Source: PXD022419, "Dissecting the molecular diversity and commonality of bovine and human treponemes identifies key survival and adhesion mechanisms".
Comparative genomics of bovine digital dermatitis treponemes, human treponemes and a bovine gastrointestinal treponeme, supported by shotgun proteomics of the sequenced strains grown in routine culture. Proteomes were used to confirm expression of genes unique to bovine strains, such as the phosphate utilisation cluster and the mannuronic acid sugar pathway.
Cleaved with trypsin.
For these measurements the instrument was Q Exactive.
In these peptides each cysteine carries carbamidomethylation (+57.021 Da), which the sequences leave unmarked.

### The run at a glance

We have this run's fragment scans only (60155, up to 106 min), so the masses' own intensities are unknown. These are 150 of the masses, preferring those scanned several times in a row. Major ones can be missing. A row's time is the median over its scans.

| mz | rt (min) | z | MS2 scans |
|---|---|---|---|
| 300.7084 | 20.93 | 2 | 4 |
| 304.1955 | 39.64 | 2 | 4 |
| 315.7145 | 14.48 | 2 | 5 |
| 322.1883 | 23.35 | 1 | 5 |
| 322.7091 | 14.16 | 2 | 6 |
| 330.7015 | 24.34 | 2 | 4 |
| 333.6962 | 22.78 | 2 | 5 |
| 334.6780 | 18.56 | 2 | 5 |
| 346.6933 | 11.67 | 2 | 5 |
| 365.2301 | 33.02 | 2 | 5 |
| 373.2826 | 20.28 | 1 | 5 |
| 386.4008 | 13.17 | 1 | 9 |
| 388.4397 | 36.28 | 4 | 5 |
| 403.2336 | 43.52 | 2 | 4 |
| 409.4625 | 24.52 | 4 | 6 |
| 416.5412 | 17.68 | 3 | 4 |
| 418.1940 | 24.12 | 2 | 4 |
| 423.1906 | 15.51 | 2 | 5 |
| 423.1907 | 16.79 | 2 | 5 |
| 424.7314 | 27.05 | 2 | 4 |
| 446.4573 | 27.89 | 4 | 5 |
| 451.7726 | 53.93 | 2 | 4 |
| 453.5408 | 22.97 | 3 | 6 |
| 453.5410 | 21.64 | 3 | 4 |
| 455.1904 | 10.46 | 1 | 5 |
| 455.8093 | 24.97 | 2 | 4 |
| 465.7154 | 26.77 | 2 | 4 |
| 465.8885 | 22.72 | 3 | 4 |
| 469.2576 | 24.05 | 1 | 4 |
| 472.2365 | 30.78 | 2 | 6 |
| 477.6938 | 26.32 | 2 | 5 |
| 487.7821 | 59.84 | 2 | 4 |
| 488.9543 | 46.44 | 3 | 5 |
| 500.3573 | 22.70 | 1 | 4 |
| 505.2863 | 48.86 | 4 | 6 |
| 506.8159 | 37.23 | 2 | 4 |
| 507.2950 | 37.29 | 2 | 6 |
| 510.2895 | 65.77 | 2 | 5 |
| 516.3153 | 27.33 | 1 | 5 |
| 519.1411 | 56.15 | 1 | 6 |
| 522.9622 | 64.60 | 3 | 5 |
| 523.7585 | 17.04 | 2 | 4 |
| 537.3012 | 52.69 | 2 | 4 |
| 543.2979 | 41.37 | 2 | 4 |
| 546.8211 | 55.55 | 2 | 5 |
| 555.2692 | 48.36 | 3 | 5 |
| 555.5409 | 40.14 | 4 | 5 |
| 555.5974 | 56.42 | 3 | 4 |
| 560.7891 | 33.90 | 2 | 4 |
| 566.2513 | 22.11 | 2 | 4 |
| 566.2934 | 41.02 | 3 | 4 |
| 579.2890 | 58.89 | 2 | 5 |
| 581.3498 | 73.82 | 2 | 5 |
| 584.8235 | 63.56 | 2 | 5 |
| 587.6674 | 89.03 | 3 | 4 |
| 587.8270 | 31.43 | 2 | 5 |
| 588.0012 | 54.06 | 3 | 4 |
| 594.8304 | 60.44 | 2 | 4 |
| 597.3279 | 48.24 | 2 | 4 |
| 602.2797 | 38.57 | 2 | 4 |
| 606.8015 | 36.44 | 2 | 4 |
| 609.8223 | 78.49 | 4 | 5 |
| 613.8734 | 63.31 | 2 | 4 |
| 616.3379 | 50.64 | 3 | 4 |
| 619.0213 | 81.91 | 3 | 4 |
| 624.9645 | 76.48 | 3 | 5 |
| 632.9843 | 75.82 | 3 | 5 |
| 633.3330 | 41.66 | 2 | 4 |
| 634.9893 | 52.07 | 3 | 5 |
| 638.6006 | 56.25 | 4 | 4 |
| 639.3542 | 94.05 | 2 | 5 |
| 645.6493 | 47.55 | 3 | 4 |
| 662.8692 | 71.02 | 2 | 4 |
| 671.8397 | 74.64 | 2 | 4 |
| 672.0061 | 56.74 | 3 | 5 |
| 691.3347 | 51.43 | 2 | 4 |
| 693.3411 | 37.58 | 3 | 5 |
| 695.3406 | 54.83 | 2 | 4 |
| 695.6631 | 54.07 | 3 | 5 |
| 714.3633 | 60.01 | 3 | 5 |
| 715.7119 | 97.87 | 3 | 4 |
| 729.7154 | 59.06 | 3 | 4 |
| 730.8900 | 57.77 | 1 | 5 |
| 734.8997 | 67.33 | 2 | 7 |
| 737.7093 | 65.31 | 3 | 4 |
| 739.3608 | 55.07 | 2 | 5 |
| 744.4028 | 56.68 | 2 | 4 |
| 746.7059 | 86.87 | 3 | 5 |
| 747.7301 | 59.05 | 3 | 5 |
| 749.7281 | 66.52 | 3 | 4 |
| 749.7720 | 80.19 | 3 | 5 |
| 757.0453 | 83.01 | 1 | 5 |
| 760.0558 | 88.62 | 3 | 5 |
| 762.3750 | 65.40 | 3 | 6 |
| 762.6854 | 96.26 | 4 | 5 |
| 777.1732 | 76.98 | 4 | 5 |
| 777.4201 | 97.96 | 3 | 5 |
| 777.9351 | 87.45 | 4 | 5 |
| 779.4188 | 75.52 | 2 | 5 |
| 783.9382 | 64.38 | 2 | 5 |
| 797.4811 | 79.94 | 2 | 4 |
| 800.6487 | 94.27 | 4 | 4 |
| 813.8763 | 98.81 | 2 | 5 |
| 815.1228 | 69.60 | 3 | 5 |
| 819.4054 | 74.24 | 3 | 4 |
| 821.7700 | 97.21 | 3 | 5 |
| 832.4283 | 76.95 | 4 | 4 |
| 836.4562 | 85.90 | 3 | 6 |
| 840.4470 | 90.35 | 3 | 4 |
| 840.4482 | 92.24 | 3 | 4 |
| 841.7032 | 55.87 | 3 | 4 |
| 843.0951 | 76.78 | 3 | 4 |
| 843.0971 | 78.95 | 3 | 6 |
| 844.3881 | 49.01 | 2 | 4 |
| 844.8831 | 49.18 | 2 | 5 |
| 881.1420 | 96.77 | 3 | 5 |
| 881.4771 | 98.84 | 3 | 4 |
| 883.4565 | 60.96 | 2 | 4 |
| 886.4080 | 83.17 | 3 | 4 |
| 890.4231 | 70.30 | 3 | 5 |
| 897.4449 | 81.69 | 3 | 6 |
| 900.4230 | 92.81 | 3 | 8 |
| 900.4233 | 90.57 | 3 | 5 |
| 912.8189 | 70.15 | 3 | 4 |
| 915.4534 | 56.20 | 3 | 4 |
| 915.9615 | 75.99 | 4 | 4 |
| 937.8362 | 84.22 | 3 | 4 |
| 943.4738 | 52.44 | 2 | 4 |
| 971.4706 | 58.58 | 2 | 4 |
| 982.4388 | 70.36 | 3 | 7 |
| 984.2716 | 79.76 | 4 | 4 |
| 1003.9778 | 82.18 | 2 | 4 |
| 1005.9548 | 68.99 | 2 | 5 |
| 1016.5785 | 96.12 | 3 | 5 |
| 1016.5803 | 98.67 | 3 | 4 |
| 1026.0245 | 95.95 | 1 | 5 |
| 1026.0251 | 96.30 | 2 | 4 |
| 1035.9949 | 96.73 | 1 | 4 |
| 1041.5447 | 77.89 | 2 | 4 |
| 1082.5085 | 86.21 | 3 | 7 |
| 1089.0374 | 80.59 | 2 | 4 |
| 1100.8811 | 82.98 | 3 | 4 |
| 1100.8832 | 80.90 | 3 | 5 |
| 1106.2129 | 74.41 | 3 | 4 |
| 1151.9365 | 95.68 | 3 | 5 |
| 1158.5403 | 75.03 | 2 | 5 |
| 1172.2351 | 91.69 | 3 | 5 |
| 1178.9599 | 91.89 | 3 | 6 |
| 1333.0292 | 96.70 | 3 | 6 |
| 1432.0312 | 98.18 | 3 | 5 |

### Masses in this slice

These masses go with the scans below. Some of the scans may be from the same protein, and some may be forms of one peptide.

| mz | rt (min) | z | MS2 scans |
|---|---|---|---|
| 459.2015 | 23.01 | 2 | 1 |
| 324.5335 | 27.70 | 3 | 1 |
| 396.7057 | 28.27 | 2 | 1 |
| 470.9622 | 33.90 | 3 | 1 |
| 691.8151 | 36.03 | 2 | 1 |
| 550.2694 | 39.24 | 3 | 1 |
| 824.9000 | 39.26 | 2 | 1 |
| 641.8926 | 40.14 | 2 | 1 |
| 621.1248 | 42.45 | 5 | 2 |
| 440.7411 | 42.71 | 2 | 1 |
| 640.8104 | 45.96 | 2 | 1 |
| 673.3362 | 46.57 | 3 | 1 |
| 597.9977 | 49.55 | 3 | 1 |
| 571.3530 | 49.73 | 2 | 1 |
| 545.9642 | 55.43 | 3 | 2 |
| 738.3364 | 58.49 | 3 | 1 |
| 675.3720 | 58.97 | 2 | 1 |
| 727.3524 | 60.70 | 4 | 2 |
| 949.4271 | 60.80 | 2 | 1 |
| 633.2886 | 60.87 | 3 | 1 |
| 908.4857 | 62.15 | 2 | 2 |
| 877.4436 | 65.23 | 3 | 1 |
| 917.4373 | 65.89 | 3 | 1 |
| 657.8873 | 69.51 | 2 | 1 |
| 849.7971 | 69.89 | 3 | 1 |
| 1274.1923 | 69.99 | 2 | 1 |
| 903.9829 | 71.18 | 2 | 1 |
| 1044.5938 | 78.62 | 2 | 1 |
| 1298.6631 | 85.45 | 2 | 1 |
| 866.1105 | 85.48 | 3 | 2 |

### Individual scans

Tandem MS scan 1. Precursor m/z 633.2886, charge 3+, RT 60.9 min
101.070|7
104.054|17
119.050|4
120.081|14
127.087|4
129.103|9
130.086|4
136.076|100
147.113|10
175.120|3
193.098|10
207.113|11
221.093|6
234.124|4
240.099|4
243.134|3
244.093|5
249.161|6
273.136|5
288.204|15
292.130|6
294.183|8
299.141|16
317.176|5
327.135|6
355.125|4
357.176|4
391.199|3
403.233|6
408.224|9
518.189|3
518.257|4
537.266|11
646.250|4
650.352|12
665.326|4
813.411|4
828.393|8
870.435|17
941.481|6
Call: AYQQDGYAMGYLENFK
How sure: high, 90%
From: Flagellar hook protein FlgE (flgE, Q56326, Treponema phagedenis)
Assigned peaks: 101.070 -> Imm-Q, 104.054 -> Imm-M, 120.081 -> Imm-F, 129.103 -> y1-H2O, 130.086 -> y1-NH3, 136.076 -> Imm-Y, 147.113 -> y1, 193.098 -> int(GY-CO), 207.113 -> a2, 221.093 -> int(GY), 243.134 -> int(LE), 244.093 -> int(QD), 292.130 -> int(YQ), 294.183 -> y2, 357.176 -> int(LEN), 391.199 -> y3-NH3, 408.224 -> y3, 537.266 -> y4, 646.250 -> b6-NH3, 650.352 -> y5, 813.411 -> y6, 870.435 -> y7

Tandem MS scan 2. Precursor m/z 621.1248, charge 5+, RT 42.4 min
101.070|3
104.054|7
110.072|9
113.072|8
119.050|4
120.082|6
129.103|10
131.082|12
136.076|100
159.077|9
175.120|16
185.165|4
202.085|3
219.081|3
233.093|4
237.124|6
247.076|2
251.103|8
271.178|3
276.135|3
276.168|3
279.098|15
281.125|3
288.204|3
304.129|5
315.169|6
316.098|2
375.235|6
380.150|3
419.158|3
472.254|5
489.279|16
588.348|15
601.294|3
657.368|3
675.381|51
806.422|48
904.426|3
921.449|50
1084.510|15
Call: LVQETGVSQIHFAALCSKPEPSVQHNPK
How sure: low, 60%
From: PF03932 family protein CutC (cutC, A0A0B7GXN4, Treponema phagedenis), if the peptide is right
Assigned peaks: 101.070 -> Imm-Q, 110.072 -> Imm-H, 120.082 -> Imm-F, 129.103 -> y1-H2O, 185.165 -> a2, 921.449 -> b17^2+
Apparently also in the isolation window: GTYDMSVNSLR (2+), giving 159.077 -> b2, 175.120 -> y1, 288.204 -> y2, 375.235 -> y3, 489.279 -> y4, 588.348 -> y5, 675.381 -> y6, 806.422 -> y7, 1084.510 -> y9

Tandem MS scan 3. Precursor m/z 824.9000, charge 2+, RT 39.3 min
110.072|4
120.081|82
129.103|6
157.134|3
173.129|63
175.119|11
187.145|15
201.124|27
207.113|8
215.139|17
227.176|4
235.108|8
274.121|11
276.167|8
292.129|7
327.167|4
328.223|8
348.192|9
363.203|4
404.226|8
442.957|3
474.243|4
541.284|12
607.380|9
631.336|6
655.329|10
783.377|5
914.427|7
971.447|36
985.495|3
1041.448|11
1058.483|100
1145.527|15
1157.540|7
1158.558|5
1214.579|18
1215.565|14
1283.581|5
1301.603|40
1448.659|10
Call: SLFSGVSGMQNHQTR
How sure: very high, 99%
From: Flagellar hook protein FlgE (flgE, Q56326, Treponema phagedenis)
Assigned peaks: 110.072 -> Imm-H, 120.081 -> Imm-F, 173.129 -> a2, 175.119 -> y1, 201.124 -> b2, 207.113 -> int(FS-CO), 235.108 -> int(FS), 274.121 -> int(FSG-H2O), 276.167 -> y2, 292.129 -> int(FSG), 348.192 -> b3, 404.226 -> y3, 541.284 -> y4, 655.329 -> y5, 783.377 -> y6, 914.427 -> y7, 971.447 -> y8, 1041.448 -> y9-NH3, 1058.483 -> y9, 1157.540 -> y10, 1214.579 -> y11, 1283.581 -> y12-H2O, 1301.603 -> y12, 1448.659 -> y13

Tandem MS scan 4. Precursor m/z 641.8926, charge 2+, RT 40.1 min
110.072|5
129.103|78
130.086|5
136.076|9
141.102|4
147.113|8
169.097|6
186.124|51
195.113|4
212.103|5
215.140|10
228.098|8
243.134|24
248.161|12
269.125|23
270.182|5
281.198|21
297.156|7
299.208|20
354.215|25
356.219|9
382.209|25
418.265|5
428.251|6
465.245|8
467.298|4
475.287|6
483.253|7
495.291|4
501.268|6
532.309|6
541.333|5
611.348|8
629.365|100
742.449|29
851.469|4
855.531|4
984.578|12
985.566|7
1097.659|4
Call: GKIEILPGGGITK
How sure: very high, 99%
From: PF03932 family protein CutC (cutC, A0A0B7GXN4, Treponema phagedenis)
Assigned peaks: 129.103 -> y1-H2O, 130.086 -> y1-NH3, 147.113 -> y1, 169.097 -> b2-NH3, 186.124 -> b2, 212.103 -> int(PGG), 215.140 -> int(IT), 243.134 -> int(IE), 248.161 -> y2, 269.125 -> int(PGGG), 281.198 -> b3-H2O, 299.208 -> b3, 356.219 -> int(IEI), 382.209 -> int(PGGGI), 418.265 -> y4, 428.251 -> b4, 475.287 -> y5, 532.309 -> y6, 541.333 -> b5, 611.348 -> y7-H2O, 629.365 -> y7, 742.449 -> y8, 855.531 -> y9, 984.578 -> y10, 1097.659 -> y11

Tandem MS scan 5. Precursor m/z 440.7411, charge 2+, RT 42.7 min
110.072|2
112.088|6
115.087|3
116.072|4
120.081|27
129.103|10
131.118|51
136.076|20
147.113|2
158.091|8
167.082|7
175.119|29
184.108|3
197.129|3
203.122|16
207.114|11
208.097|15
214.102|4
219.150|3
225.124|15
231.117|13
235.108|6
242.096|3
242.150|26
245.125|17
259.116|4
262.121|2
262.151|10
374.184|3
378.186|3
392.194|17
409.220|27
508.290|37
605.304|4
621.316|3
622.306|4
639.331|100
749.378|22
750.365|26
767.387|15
Call: LQMVFSR
How sure: very high, 99%
From: Flagellar hook protein FlgE (flgE, Q56326, Treponema phagedenis)
Assigned peaks: 112.088 -> Imm-R-NH3, 120.081 -> Imm-F, 158.091 -> y1-NH3, 175.119 -> y1, 203.122 -> int(MV-CO), 207.114 -> int(FS-CO), 225.124 -> b2-NH3, 231.117 -> int(MV), 235.108 -> int(FS), 242.150 -> b2, 245.125 -> y2-NH3, 262.151 -> y2, 378.186 -> int(MVF), 392.194 -> y3-NH3, 409.220 -> y3, 508.290 -> y4, 621.316 -> y5-H2O, 622.306 -> y5-NH3, 639.331 -> y5, 749.378 -> y6-H2O, 750.365 -> y6-NH3, 767.387 -> y6

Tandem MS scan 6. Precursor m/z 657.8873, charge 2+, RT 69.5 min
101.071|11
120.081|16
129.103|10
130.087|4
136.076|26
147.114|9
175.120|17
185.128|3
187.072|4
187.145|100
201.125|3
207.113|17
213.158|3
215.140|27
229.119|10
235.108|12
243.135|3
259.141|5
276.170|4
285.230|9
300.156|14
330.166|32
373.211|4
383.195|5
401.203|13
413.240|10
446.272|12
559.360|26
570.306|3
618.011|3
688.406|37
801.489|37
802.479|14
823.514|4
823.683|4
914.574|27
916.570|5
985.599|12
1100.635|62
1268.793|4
Call: TLDALIELGITR
How sure: very high, 99%
From: PF03932 family protein CutC (cutC, A0A0B7GXN4, Treponema phagedenis)
Assigned peaks: 175.120 -> y1, 185.128 -> int(AL), 187.072 -> int(DA), 187.145 -> a2, 201.125 -> int(LD-CO), 215.140 -> b2, 229.119 -> int(LD), 243.135 -> int(IE), 259.141 -> y2-NH3, 276.170 -> y2, 300.156 -> int(LDA), 330.166 -> b3, 373.211 -> a4, 383.195 -> b4-H2O, 401.203 -> b4, 413.240 -> int(LDAL), 446.272 -> y4, 559.360 -> y5, 688.406 -> y6, 801.489 -> y7, 914.574 -> y8, 985.599 -> y9, 1100.635 -> y10

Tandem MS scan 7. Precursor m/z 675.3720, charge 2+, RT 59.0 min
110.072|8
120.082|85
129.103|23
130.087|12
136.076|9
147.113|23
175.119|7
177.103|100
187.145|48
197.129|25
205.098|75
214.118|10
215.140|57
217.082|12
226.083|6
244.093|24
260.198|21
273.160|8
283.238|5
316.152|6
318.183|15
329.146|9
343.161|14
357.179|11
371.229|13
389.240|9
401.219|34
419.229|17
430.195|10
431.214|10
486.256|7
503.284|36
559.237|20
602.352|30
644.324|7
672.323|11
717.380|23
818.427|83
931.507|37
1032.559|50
Call: GFITITDVNELK
How sure: very high, 99%
From: Uncharacterized protein (FUT82_14435, A0AAE6IX86, Treponema phagedenis)
Assigned peaks: 120.082 -> Imm-F, 129.103 -> y1-H2O, 130.087 -> y1-NH3, 147.113 -> y1, 177.103 -> a2, 187.145 -> int(IT-CO), 197.129 -> int(IT-H2O), 205.098 -> b2, 214.118 -> int(VN), 215.140 -> int(IT), 217.082 -> int(TD), 226.083 -> int(NE-H2O), 244.093 -> int(NE), 260.198 -> y2, 316.152 -> int(TDV), 318.183 -> b3, 329.146 -> int(DVN), 343.161 -> int(VNE), 357.179 -> int(NEL), 371.229 -> y3-H2O, 389.240 -> y3, 401.219 -> b4-H2O, 419.229 -> b4, 430.195 -> int(TDVN), 431.214 -> int(TITD), 486.256 -> y4-NH3, 503.284 -> y4, 602.352 -> y5, 717.380 -> y6, 818.427 -> y7, 931.507 -> y8, 1032.559 -> y9

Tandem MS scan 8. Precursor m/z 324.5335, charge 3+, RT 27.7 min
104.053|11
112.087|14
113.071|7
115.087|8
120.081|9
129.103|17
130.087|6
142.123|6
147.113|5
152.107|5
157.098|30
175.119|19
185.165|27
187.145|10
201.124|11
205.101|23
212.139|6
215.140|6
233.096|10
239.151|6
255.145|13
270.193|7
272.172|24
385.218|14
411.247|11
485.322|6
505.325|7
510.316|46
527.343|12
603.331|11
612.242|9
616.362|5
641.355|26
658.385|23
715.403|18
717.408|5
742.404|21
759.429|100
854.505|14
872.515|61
Call: VLTMVRPR
How sure: very high, 99%
From: PF03932 family protein CutC (cutC, A0A0B7GXN4, Treponema phagedenis)
Assigned peaks: 104.053 -> Imm-M, 112.087 -> Imm-R-NH3, 175.119 -> y1, 185.165 -> a2, 187.145 -> int(LT-CO), 205.101 -> int(TM-CO), 215.140 -> int(LT), 233.096 -> int(TM), 255.145 -> y2-NH3, 272.172 -> y2, 411.247 -> y3-NH3, 510.316 -> y4-NH3, 527.343 -> y4, 641.355 -> y5-NH3, 658.385 -> y5, 742.404 -> y6-NH3, 759.429 -> y6, 854.505 -> y7-H2O, 872.515 -> y7

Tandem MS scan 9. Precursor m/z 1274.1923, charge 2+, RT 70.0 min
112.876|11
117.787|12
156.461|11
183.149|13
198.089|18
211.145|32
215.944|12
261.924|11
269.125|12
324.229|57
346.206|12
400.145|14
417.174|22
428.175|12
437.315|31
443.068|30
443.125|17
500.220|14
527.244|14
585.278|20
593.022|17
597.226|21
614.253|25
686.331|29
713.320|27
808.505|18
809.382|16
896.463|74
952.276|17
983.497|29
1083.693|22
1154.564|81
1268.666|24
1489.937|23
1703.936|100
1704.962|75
Call: VSGSNANTIPIIILGNSPITSTYSK
How sure: high, 90%
From: Uncharacterized protein (FUT82_14435, A0AAE6IX86, Treponema phagedenis)
Assigned peaks: 428.175 -> b5-NH3, 585.278 -> y5, 686.331 -> y6, 713.320 -> b8-H2O, 896.463 -> y8, 983.497 -> y9, 1154.564 -> y11, 1703.936 -> y16

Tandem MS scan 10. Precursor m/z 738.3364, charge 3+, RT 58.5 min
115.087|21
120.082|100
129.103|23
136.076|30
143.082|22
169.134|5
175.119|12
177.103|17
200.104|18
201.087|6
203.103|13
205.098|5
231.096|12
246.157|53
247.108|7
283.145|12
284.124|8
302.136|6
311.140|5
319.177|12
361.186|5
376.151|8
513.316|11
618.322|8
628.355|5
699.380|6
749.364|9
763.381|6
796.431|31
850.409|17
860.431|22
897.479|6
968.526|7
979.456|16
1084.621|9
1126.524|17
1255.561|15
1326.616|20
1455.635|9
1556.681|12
Call: AAGFFYTEAEFETMKEDAR
How sure: very high, 99%
From: PF03932 family protein CutC (cutC, A0A0B7GXN4, Treponema phagedenis)
Assigned peaks: 115.087 -> a2, 120.082 -> Imm-F, 136.076 -> Imm-Y, 143.082 -> b2, 175.119 -> y1, 177.103 -> int(GF-CO), 200.104 -> b3, 201.087 -> int(EA), 203.103 -> int(TE-CO), 205.098 -> int(GF), 231.096 -> int(TE), 246.157 -> y2, 283.145 -> int(FY-CO), 284.124 -> int(TEA-H2O), 302.136 -> int(TEA), 311.140 -> int(FY), 361.186 -> y3, 618.322 -> y5, 749.364 -> y6, 850.409 -> y7, 979.456 -> y8, 1126.524 -> y9, 1255.561 -> y10, 1455.635 -> y12, 1556.681 -> y13

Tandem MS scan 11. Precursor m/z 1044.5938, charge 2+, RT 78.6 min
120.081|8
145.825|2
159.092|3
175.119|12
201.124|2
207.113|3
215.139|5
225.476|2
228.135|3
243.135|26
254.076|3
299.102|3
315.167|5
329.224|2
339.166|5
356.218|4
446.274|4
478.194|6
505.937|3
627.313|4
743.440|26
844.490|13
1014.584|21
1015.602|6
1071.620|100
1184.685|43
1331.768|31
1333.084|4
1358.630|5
Call: IELNSSLFLGGLTPSLGTLR
How sure: very high, 99%
From: PF03932 family protein CutC (cutC, A0A0B7GXN4, Treponema phagedenis)
Assigned peaks: 120.081 -> Imm-F, 175.119 -> y1, 201.124 -> int(SL), 215.139 -> a2, 228.135 -> int(LN), 243.135 -> b2, 315.167 -> int(LNS), 356.218 -> b3, 446.274 -> y4, 743.440 -> y7, 844.490 -> y8, 1014.584 -> y10, 1071.620 -> y11, 1184.685 -> y12, 1331.768 -> y13

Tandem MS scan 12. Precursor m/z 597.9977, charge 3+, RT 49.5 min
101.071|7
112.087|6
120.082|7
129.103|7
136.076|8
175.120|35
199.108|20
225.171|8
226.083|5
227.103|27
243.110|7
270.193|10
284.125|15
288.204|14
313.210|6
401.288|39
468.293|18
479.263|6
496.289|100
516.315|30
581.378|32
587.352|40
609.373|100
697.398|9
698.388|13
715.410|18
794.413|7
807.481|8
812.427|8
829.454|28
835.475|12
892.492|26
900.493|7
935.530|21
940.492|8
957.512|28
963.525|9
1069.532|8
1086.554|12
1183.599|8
Call: RLPELPEGANQADILR
How sure: very high, 99%
From: Flagellar hook protein FlgE (flgE, Q56326, Treponema phagedenis)
Assigned peaks: 101.071 -> Imm-Q, 112.087 -> Imm-R-NH3, 175.120 -> y1, 199.108 -> int(PE-CO), 227.103 -> int(PE), 243.110 -> int(NQ), 270.193 -> b2, 284.125 -> int(PEG), 288.204 -> y2, 401.288 -> y3, 468.293 -> a4, 479.263 -> y9^2+, 496.289 -> b4, 516.315 -> y4, 581.378 -> a5, 587.352 -> y5, 609.373 -> b5, 697.398 -> y6-H2O, 698.388 -> y6-NH3, 715.410 -> y6, 812.427 -> y7-NH3, 829.454 -> y7, 835.475 -> b7, 892.492 -> b8, 900.493 -> y8, 935.530 -> a9, 940.492 -> y9-NH3, 957.512 -> y9, 963.525 -> b9, 1069.532 -> y10-NH3, 1086.554 -> y10, 1183.599 -> y11

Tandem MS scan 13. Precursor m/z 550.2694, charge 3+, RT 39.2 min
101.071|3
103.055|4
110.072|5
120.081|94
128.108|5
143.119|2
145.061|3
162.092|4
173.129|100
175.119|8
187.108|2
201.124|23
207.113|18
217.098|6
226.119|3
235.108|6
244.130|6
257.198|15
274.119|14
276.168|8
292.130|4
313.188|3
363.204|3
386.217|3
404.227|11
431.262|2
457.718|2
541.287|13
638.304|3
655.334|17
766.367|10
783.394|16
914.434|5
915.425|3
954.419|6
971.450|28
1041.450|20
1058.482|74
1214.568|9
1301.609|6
Same neutral mass as scan 3, in a different charge state and at about the same time. Shared peaks include that scan's y4, y5, y6, y7, y8, y9, y11 and y12.
Call: SLFSGVSGMQNHQTR
How sure: very high, 99%
From: Flagellar hook protein FlgE (flgE, Q56326, Treponema phagedenis)
Assigned peaks: 101.071 -> Imm-Q, 110.072 -> Imm-H, 120.081 -> Imm-F, 145.061 -> int(SG), 173.129 -> a2, 175.119 -> y1, 187.108 -> int(VS), 201.124 -> b2, 207.113 -> int(FS-CO), 217.098 -> int(FS-H2O), 226.119 -> int(SGV-H2O), 235.108 -> int(FS), 244.130 -> int(SGV), 274.119 -> int(FSG-H2O), 276.168 -> y2, 292.130 -> int(FSG), 386.217 -> y3-H2O, 404.227 -> y3, 457.718 -> y7^2+, 541.287 -> y4, 638.304 -> y5-NH3, 655.334 -> y5, 766.367 -> y6-NH3, 783.394 -> y6, 914.434 -> y7, 954.419 -> y8-NH3, 971.450 -> y8, 1041.450 -> y9-NH3, 1058.482 -> y9, 1214.568 -> y11, 1301.609 -> y12

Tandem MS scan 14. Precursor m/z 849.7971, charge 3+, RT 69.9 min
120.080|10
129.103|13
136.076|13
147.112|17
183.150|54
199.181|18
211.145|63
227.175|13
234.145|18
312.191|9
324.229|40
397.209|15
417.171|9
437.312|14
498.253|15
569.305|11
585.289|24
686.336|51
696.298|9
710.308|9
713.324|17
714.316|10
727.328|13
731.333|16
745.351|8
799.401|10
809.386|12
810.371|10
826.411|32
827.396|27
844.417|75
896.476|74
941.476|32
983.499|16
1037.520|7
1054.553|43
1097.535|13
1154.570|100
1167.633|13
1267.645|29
The same neutral mass as scan 9, in a different charge state and at about the same time. Shared peaks include that scan's y5, y6, y8, y9 and y11.
Call: VSGSNANTIPIIILGNSPITSTYSK
How sure: very high, 99%
From: Uncharacterized protein (FUT82_14435, A0AAE6IX86, Treponema phagedenis)
Assigned peaks: 129.103 -> y1-H2O, 136.076 -> Imm-Y, 147.112 -> y1, 183.150 -> int(IP-CO), 199.181 -> int(II-CO), 211.145 -> int(IP), 227.175 -> int(II), 234.145 -> y2, 312.191 -> int(TIP), 324.229 -> int(IPI), 397.209 -> y3, 437.312 -> int(IPII), 498.253 -> y4, 585.289 -> y5, 686.336 -> y6, 713.324 -> b8-H2O, 714.316 -> b8-NH3, 731.333 -> b8, 826.411 -> b9-H2O, 827.396 -> b9-NH3, 844.417 -> b9, 896.476 -> y8, 941.476 -> b10, 983.499 -> y9, 1037.520 -> b11-NH3, 1054.553 -> b11, 1097.535 -> y10, 1154.570 -> y11, 1167.633 -> b12, 1267.645 -> y12

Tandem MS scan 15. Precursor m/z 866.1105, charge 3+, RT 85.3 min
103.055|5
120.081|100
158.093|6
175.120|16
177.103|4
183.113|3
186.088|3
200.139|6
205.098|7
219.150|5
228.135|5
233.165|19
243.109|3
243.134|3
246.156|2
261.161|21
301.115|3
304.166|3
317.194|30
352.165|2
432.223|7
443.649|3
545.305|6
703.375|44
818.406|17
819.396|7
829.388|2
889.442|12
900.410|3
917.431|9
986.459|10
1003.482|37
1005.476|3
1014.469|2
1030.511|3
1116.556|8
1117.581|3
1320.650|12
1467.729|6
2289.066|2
Call: IFIENGADGIVFGFLNADGTLDAAR
How sure: very high, 99%
From: PF03932 family protein CutC (cutC, A0A0B7GXN4, Treponema phagedenis)
Assigned peaks: 120.081 -> Imm-F, 158.093 -> y1-NH3, 175.120 -> y1, 177.103 -> int(FG-CO), 186.088 -> int(NA), 200.139 -> int(LN-CO), 205.098 -> int(FG), 228.135 -> int(LN), 233.165 -> a2, 243.109 -> int(NGA), 243.134 -> int(IE), 246.156 -> y2, 261.161 -> b2, 301.115 -> int(ENG), 304.166 -> int(VFG), 317.194 -> y3, 352.165 -> int(FGF), 432.223 -> y4, 545.305 -> y5, 703.375 -> y7, 818.406 -> y8, 889.442 -> y9, 900.410 -> b9-NH3, 917.431 -> b9, 986.459 -> y10-NH3, 1003.482 -> y10, 1030.511 -> b10, 1116.556 -> y11, 1320.650 -> y13, 1467.729 -> y14

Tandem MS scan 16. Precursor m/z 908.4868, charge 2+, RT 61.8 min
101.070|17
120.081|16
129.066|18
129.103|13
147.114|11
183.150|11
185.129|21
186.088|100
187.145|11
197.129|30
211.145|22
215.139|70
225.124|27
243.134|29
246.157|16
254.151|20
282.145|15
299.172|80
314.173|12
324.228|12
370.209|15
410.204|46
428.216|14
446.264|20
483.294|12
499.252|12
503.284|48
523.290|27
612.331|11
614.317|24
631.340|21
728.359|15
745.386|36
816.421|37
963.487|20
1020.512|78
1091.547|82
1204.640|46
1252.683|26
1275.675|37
Call: EIGQLALAGFANQGGLEK
How sure: very high, 99%
From: Flagellar hook protein FlgE (flgE, Q56326, Treponema phagedenis)
Assigned peaks: 101.070 -> Imm-Q, 120.081 -> Imm-F, 129.066 -> int(AG), 129.103 -> y1-H2O, 147.114 -> y1, 185.129 -> int(LA), 186.088 -> int(GQ), 215.139 -> a2, 225.124 -> b2-H2O, 243.134 -> b2, 282.145 -> b3-H2O, 299.172 -> int(IGQ), 370.209 -> int(GQLA), 410.204 -> b4-H2O, 428.216 -> b4, 446.264 -> y4, 503.284 -> y5, 523.290 -> b5-H2O, 612.331 -> b6, 614.317 -> y6-NH3, 631.340 -> y6, 728.359 -> y7-NH3, 745.386 -> y7, 816.421 -> y8, 963.487 -> y9, 1020.512 -> y10, 1091.547 -> y11, 1204.640 -> y12, 1275.675 -> y13

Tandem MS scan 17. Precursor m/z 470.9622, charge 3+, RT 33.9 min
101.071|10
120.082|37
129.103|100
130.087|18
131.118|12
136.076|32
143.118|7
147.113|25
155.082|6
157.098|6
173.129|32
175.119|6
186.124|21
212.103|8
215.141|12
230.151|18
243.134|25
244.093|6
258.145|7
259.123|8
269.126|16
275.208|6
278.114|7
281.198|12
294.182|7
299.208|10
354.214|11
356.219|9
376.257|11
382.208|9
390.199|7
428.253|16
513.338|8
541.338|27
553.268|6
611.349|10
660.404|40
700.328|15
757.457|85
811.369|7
Compared with scan 4, the neutral mass is about 128.09 Da heavier. The peaks in common include scan 4's b2, b3, b4, b5 and y1. Moved by the same mass: that scan's y2 to 376.257 (y3 here), y6 to 660.404 (y7 here), y7 to 757.457 (y8 here).
Call: GKIEILPGGGITKK
How sure: very high, 99%
From: PF03932 family protein CutC (cutC, A0A0B7GXN4, Treponema phagedenis)
Assigned peaks: 129.103 -> y1-H2O, 130.087 -> y1-NH3, 147.113 -> y1, 186.124 -> b2, 212.103 -> int(PGG), 269.126 -> int(PGGG), 275.208 -> y2, 281.198 -> b3-H2O, 299.208 -> b3, 356.219 -> int(IEI), 376.257 -> y3, 382.208 -> int(PGGGI), 428.253 -> b4, 513.338 -> a5, 541.338 -> b5, 660.404 -> y7, 757.457 -> y8

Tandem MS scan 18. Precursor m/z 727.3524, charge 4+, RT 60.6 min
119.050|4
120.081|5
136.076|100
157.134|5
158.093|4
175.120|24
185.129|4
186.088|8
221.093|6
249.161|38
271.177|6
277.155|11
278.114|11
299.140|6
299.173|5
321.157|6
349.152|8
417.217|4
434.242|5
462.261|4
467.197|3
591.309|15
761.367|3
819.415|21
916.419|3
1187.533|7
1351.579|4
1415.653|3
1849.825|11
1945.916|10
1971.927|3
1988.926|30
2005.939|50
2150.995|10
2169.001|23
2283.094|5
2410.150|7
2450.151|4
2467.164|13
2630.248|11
Call: IYYGGALYPNEDRFEIADLDEMRR
How sure: high, 90%
From: PF03932 family protein CutC (cutC, A0A0B7GXN4, Treponema phagedenis)
Assigned peaks: 120.081 -> Imm-F, 136.076 -> Imm-Y, 157.134 -> int(AL-CO), 158.093 -> y1-NH3, 175.120 -> y1, 185.129 -> int(AL), 186.088 -> int(GGA), 221.093 -> int(YG), 249.161 -> a2, 277.155 -> b2, 278.114 -> int(YGG), 299.173 -> int(GGAL), 349.152 -> int(YGGA), 462.261 -> y3, 591.309 -> y4, 761.367 -> y18^3+, 819.415 -> y6, 1988.926 -> y16-NH3, 2005.939 -> y16, 2150.995 -> y17-H2O, 2169.001 -> y17, 2410.150 -> y20, 2450.151 -> y21-NH3, 2467.164 -> y21, 2630.248 -> y22

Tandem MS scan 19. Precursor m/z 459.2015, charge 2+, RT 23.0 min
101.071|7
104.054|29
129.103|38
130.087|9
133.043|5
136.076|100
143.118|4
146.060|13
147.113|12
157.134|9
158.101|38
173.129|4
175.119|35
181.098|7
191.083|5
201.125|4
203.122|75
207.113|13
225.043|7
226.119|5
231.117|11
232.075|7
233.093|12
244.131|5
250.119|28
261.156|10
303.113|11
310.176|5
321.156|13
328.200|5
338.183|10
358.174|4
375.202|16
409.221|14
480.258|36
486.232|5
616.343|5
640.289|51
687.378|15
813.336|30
Call: NYCAAYR
How sure: very high, 99%
From: N-glycanase (FUT82_12725, A0AAE6IWY1, Treponema phagedenis)
Assigned peaks: 133.043 -> Imm-C(cam), 136.076 -> Imm-Y, 175.119 -> y1, 232.075 -> int(CA), 250.119 -> a2, 303.113 -> int(CAA), 321.156 -> y2-NH3, 338.183 -> y2, 409.221 -> y3, 480.258 -> y4, 640.289 -> y5

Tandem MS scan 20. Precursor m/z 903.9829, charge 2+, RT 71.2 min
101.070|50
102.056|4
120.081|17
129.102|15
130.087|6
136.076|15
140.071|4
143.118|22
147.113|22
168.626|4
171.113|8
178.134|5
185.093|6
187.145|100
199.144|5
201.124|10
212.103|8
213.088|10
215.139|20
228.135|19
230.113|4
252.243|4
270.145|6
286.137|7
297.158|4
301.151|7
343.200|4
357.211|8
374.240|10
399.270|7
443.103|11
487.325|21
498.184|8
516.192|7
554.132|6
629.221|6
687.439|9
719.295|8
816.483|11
Call: TIQTSDTMLETVLNLK
How sure: high, 90%
From: Flagellar hook protein FlgE (flgE, Q56326, Treponema phagedenis)
Assigned peaks: 101.070 -> Imm-Q, 102.056 -> Imm-E, 129.102 -> y1-H2O, 130.087 -> y1-NH3, 147.113 -> y1, 187.145 -> a2, 201.124 -> int(TV), 212.103 -> int(QT-H2O), 215.139 -> b2, 228.135 -> int(LN), 230.113 -> int(QT), 343.200 -> b3, 357.211 -> y3-NH3, 374.240 -> y3, 487.325 -> y4, 687.439 -> y6, 816.483 -> y7

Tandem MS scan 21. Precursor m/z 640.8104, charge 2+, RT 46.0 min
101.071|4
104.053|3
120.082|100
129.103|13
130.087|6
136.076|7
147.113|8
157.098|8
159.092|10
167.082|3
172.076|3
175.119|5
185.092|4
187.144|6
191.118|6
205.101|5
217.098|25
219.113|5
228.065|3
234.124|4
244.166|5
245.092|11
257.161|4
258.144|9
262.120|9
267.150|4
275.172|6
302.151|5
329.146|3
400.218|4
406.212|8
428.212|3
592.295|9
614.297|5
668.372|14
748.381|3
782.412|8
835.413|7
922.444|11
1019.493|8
Call: FNPSSGVWMQK
How sure: very high, 99%
From: N-glycanase (FUT82_12725, A0AAE6IWY1, Treponema phagedenis)
Assigned peaks: 101.071 -> Imm-Q, 104.053 -> Imm-M, 120.082 -> Imm-F, 129.103 -> y1-H2O, 130.087 -> y1-NH3, 147.113 -> y1, 157.098 -> int(GV), 159.092 -> Imm-W, 167.082 -> int(PS-H2O), 185.092 -> int(PS), 234.124 -> a2, 245.092 -> b2-NH3, 257.161 -> y2-H2O, 258.144 -> y2-NH3, 262.120 -> b2, 275.172 -> y2, 329.146 -> int(PSSG), 406.212 -> y3, 428.212 -> int(PSSGV), 592.295 -> y4, 614.297 -> int(PSSGVW), 748.381 -> y6, 835.413 -> y7, 922.444 -> y8, 1019.493 -> y9

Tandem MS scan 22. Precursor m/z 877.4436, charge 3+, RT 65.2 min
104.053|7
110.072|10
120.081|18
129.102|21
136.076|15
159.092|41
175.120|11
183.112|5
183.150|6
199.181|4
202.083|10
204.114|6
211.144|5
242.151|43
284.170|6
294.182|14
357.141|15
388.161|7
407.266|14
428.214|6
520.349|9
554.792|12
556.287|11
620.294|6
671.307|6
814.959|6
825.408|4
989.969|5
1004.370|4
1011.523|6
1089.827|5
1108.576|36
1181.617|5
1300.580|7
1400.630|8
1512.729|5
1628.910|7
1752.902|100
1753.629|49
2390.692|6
Call: SNWCPGSDVPPVIIPLNIDSGQHK
How sure: high, 90%
From: N-glycanase (FUT82_12725, A0AAE6IWY1, Treponema phagedenis)
Assigned peaks: 110.072 -> Imm-H, 129.102 -> y1-H2O, 159.092 -> Imm-W, 202.083 -> b2, 284.170 -> y2, 294.182 -> int(VPP), 357.141 -> int(PGSD), 388.161 -> b3, 407.266 -> int(PPVI), 520.349 -> int(PPVII), 554.792 -> y10^2+, 556.287 -> y5, 671.307 -> y6, 1011.523 -> y9, 1108.576 -> y10

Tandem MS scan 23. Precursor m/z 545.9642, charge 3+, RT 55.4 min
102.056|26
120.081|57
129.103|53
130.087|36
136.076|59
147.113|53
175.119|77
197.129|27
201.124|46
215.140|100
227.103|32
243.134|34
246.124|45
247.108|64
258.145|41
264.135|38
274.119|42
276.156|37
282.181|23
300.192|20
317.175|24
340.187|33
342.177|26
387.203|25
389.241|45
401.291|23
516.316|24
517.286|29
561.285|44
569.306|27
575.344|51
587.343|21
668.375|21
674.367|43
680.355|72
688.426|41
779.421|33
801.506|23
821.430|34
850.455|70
Relative to scan 12, this peptide measures about 156.10 Da lighter. Shared peaks include scan 12's y1, y3 and y4. Moved by the same mass: scan 12's b4 to 340.187 (b3 here).
Call: LPELPEGANQADILR
How sure: high, 90%
From: Flagellar hook protein FlgE (flgE, Q56326, Treponema phagedenis)
Assigned peaks: 102.056 -> Imm-E, 175.119 -> y1, 340.187 -> b3, 401.291 -> y3, 516.316 -> y4
Apparently also in the isolation window: QYILSVLEK (2+), giving 147.113 -> y1, 276.156 -> y2, 389.241 -> y3, 575.344 -> y5, 688.426 -> y6, 801.506 -> y7

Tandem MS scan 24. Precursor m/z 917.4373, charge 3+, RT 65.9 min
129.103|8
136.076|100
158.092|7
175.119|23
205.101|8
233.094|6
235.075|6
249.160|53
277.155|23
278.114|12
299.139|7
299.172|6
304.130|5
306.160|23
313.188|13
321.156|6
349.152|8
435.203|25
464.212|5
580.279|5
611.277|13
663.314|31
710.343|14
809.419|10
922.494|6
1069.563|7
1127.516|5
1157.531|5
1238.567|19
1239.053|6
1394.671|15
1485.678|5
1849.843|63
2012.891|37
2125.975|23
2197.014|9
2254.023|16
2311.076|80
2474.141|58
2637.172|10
Compared with scan 18, this peptide measures about 156.09 Da lighter. The peaks in common include that scan's b2 and y1. Moved by the same mass: that scan's y6 to 663.314 (y5 here), y16 to 1849.843 (y15 here), y17 to 2012.891 (y16 here), y20 to 2254.023 (y19 here), y21 to 2311.076 (y20 here).
Call: IYYGGALYPNEDRFEIADLDEMR
How sure: very high, 99%
From: PF03932 family protein CutC (cutC, A0A0B7GXN4, Treponema phagedenis)
Assigned peaks: 136.076 -> Imm-Y, 158.092 -> y1-NH3, 175.119 -> y1, 249.160 -> a2, 277.155 -> b2, 278.114 -> int(YGG), 299.172 -> int(GGAL), 306.160 -> y2, 349.152 -> int(YGGA), 435.203 -> y3, 611.277 -> y10-NH3^2+, 663.314 -> y5, 1127.516 -> y19^2+, 1238.567 -> y10, 1394.671 -> y11, 1849.843 -> y15, 2012.891 -> y16, 2125.975 -> y17, 2197.014 -> y18, 2254.023 -> y19, 2311.076 -> y20, 2474.141 -> y21, 2637.172 -> y22

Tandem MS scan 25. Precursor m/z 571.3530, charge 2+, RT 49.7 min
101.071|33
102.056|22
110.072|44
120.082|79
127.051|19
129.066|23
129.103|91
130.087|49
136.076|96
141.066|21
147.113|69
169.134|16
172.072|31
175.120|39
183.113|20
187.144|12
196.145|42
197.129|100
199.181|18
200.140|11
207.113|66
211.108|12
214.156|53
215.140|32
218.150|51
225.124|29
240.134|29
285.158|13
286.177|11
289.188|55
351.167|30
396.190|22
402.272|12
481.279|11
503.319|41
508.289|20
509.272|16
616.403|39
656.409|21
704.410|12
Call: QLGNIITIAAK
How sure: very high, 99%
From: Uncharacterized protein (FUT82_14435, A0AAE6IX86, Treponema phagedenis)
Assigned peaks: 101.071 -> a1, 129.103 -> y1-H2O, 130.087 -> y1-NH3, 147.113 -> y1, 200.140 -> y2-H2O, 214.156 -> a2, 218.150 -> y2, 225.124 -> b2-NH3, 285.158 -> int(LGN), 286.177 -> int(TIA), 289.188 -> y3, 396.190 -> b4-NH3, 402.272 -> y4, 503.319 -> y5, 508.289 -> b5-H2O, 509.272 -> b5-NH3, 616.403 -> y6

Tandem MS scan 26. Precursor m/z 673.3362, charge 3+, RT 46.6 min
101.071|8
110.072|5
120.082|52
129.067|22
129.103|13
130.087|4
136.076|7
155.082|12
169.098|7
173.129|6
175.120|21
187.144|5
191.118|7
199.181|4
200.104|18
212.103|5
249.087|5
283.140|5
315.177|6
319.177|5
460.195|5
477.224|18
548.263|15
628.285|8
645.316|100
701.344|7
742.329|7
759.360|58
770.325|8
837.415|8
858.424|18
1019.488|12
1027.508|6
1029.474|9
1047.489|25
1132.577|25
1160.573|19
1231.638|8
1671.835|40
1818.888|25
Call: AGAFGVDRDGTLVNPANGMR
How sure: very high, 99%
From: Flagellar hook protein FlgE (flgE, Q56326, Treponema phagedenis)
Assigned peaks: 101.071 -> a2, 120.082 -> Imm-F, 129.067 -> b2, 169.098 -> int(PA), 175.120 -> y1, 200.104 -> b3, 212.103 -> int(NP), 283.140 -> int(NPA), 460.195 -> y4-NH3, 477.224 -> y4, 548.263 -> y5, 628.285 -> y6-NH3, 645.316 -> y6, 742.329 -> y7-NH3, 759.360 -> y7, 858.424 -> y8, 1019.488 -> a11, 1029.474 -> b11-H2O, 1047.489 -> b11, 1132.577 -> a12, 1160.573 -> b12, 1671.835 -> y16, 1818.888 -> y17

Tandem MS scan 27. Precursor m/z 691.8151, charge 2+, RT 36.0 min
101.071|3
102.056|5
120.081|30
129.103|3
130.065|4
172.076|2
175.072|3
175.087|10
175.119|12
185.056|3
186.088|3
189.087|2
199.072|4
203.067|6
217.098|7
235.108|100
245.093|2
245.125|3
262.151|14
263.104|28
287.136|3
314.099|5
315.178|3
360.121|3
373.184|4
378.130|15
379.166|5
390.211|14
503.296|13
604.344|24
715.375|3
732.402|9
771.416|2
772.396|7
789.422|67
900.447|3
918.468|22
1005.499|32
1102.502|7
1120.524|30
Call: DFDSEGQTLQSR
How sure: very high, 99%
From: Uncharacterized protein (FUT82_14435, A0AAE6IX86, Treponema phagedenis)
Assigned peaks: 101.071 -> Imm-Q, 102.056 -> Imm-E, 120.081 -> Imm-F, 175.072 -> int(DS-CO), 175.119 -> y1, 185.056 -> int(DS-H2O), 186.088 -> int(GQ), 203.067 -> int(DS), 235.108 -> a2, 245.093 -> b2-H2O, 245.125 -> y2-NH3, 262.151 -> y2, 263.104 -> b2, 287.136 -> int(GQT), 360.121 -> b3-H2O, 373.184 -> y3-NH3, 378.130 -> b3, 390.211 -> y3, 503.296 -> y4, 604.344 -> y5, 715.375 -> y6-NH3, 732.402 -> y6, 771.416 -> y7-H2O, 772.396 -> y7-NH3, 789.422 -> y7, 918.468 -> y8, 1005.499 -> y9, 1120.524 -> y10

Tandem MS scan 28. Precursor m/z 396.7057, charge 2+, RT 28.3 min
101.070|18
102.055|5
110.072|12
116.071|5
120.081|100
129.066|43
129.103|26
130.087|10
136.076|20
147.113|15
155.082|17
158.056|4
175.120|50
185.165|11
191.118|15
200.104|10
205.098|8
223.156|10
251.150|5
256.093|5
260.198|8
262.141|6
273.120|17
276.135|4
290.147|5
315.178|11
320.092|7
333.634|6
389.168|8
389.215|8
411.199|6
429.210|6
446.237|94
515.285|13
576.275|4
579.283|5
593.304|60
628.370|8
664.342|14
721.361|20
Compared with scan 26, the neutral mass is about 1225.59 Da lighter. The peaks in common include that scan's b2, b3 and y1. Moved by the same mass: that scan's y16 to 446.237 (y4 here), y17 to 593.304 (y5 here).
Call: AGAFGVDR
How sure: very high, 99%
From: Flagellar hook protein FlgE (flgE, Q56326, Treponema phagedenis)
Assigned peaks: 101.070 -> a2, 120.081 -> Imm-F, 129.066 -> b2, 175.120 -> y1, 200.104 -> b3, 205.098 -> int(FG), 273.120 -> y2-NH3, 276.135 -> int(GAF), 290.147 -> y2, 389.215 -> y3, 429.210 -> y4-NH3, 446.237 -> y4, 576.275 -> y5-NH3, 593.304 -> y5, 664.342 -> y6, 721.361 -> y7

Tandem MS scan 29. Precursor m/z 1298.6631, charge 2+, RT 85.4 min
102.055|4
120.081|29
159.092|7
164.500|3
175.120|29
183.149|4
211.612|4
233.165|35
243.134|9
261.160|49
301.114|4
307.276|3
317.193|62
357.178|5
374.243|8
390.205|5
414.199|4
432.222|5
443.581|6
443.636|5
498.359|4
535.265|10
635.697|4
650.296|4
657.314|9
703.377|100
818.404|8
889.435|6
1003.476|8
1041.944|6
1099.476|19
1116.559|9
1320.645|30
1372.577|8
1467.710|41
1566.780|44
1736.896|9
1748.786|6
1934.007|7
Same neutral mass as scan 15, at another charge and at about the same time. The peaks in common include that scan's y4, y7, y8, y9, y10, y11, y13 and y14.
Call: IFIENGADGIVFGFLNADGTLDAAR
How sure: very high, 99%
From: PF03932 family protein CutC (cutC, A0A0B7GXN4, Treponema phagedenis)
Assigned peaks: 102.055 -> Imm-E, 120.081 -> Imm-F, 175.120 -> y1, 233.165 -> a2, 243.134 -> int(IE), 261.160 -> b2, 301.114 -> int(ENG), 317.193 -> y3, 357.178 -> int(IEN), 374.243 -> b3, 390.205 -> int(FIE), 414.199 -> int(IENG), 432.222 -> y4, 657.314 -> b6-NH3, 703.377 -> y7, 818.404 -> y8, 889.435 -> y9, 1003.476 -> y10, 1116.559 -> y11, 1320.645 -> y13, 1467.710 -> y14, 1566.780 -> y15, 1736.896 -> y17

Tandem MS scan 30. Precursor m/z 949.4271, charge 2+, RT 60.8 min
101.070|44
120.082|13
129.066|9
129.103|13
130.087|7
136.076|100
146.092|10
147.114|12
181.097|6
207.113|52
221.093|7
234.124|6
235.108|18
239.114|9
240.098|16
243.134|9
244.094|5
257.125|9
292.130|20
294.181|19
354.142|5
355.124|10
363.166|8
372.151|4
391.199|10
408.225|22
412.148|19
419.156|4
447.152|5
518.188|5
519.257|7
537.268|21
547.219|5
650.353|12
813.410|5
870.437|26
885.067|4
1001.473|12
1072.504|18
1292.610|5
The same neutral mass as scan 1, at another charge and at about the same time. Recurring here: scan 1's y1, y2, y3, y4, y5, y6 and y7.
Call: AYQQDGYAMGYLENFK
How sure: very high, 99%
From: Flagellar hook protein FlgE (flgE, Q56326, Treponema phagedenis)
Assigned peaks: 101.070 -> Imm-Q, 120.082 -> Imm-F, 129.103 -> y1-H2O, 130.087 -> y1-NH3, 136.076 -> Imm-Y, 147.114 -> y1, 207.113 -> a2, 221.093 -> int(GY), 235.108 -> b2, 243.134 -> int(LE), 244.094 -> int(QD), 257.125 -> int(QQ), 292.130 -> int(YQ), 294.181 -> y2, 363.166 -> b3, 372.151 -> int(QQD), 391.199 -> y3-NH3, 408.225 -> y3, 519.257 -> y4-H2O, 537.268 -> y4, 650.353 -> y5, 813.410 -> y6, 870.437 -> y7, 1001.473 -> y8, 1072.504 -> y9, 1292.610 -> y11

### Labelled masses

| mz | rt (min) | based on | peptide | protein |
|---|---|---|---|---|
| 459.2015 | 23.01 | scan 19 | NYCAAYR | N-glycanase (A0AAE6IWY1) |
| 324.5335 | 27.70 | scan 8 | VLTMVRPR | cutC |
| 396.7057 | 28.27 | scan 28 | AGAFGVDR | flgE |
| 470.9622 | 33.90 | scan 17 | GKIEILPGGGITKK | cutC |
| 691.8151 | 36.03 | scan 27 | DFDSEGQTLQSR | Uncharacterized protein (A0AAE6IX86) |
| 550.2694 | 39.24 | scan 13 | SLFSGVSGMQNHQTR | flgE |
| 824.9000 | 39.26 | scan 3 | SLFSGVSGMQNHQTR | flgE |
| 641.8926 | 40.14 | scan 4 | GKIEILPGGGITK | cutC |
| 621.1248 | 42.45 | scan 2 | LVQETGVSQIHFAALCSKPEPSVQHNPK (uncertain) | cutC, if the peptide is right |
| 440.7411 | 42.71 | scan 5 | LQMVFSR | flgE |
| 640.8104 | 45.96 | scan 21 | FNPSSGVWMQK | N-glycanase (A0AAE6IWY1) |
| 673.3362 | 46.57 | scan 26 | AGAFGVDRDGTLVNPANGMR | flgE |
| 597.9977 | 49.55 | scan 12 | RLPELPEGANQADILR | flgE |
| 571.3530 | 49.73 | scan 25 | QLGNIITIAAK | Uncharacterized protein (A0AAE6IX86) |
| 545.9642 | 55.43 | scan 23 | LPELPEGANQADILR | flgE |
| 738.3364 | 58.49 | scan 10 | AAGFFYTEAEFETMKEDAR | cutC |
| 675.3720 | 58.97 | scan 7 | GFITITDVNELK | Uncharacterized protein (A0AAE6IX86) |
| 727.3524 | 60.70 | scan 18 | IYYGGALYPNEDRFEIADLDEMRR | cutC |
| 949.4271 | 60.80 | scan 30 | AYQQDGYAMGYLENFK | flgE |
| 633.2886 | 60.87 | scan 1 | AYQQDGYAMGYLENFK | flgE |
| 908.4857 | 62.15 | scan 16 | EIGQLALAGFANQGGLEK | flgE |
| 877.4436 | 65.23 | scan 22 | SNWCPGSDVPPVIIPLNIDSGQHK | N-glycanase (A0AAE6IWY1) |
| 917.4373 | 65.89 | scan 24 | IYYGGALYPNEDRFEIADLDEMR | cutC |
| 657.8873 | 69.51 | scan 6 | TLDALIELGITR | cutC |
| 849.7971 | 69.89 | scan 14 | VSGSNANTIPIIILGNSPITSTYSK | Uncharacterized protein (A0AAE6IX86) |
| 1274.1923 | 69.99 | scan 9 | VSGSNANTIPIIILGNSPITSTYSK | Uncharacterized protein (A0AAE6IX86) |
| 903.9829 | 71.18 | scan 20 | TIQTSDTMLETVLNLK | flgE |
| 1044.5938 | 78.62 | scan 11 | IELNSSLFLGGLTPSLGTLR | cutC |
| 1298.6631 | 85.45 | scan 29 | IFIENGADGIVFGFLNADGTLDAAR | cutC |
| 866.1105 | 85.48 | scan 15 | IFIENGADGIVFGFLNADGTLDAAR | cutC |

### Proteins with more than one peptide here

- Scans 1, 3, 5, 12, 13, 16, 20, 23, 26, 28 and 30: 9 peptides of Flagellar hook protein FlgE (flgE, Q56326, Treponema phagedenis). These scans cover residues 4-18, 115-134, 183-198, 217-223, 337-352, 370-387 and 447-462 of its 463 residues.
- Scans 4, 6, 8, 10, 11, 15, 17, 18, 24 and 29: 9 peptides of PF03932 family protein CutC (cutC, A0A0B7GXN4, Treponema phagedenis). These scans cover residues 27-46, 56-107, 135-146, 172-185 and 218-241 of its 247 residues. Scan 2 may belong here too.
- Scans 7, 9, 14, 25 and 27: 4 peptides of Uncharacterized protein (FUT82_14435, A0AAE6IX86, Treponema phagedenis). These scans cover residues 40-51, 167-191, 225-236 and 258-268 of its 288 residues.
- Scans 19, 21 and 22: 3 peptides of N-glycanase (FUT82_12725, A0AAE6IWY1, Treponema phagedenis). These scans cover residues 311-317, 319-329 and 358-381 of its 410 residues.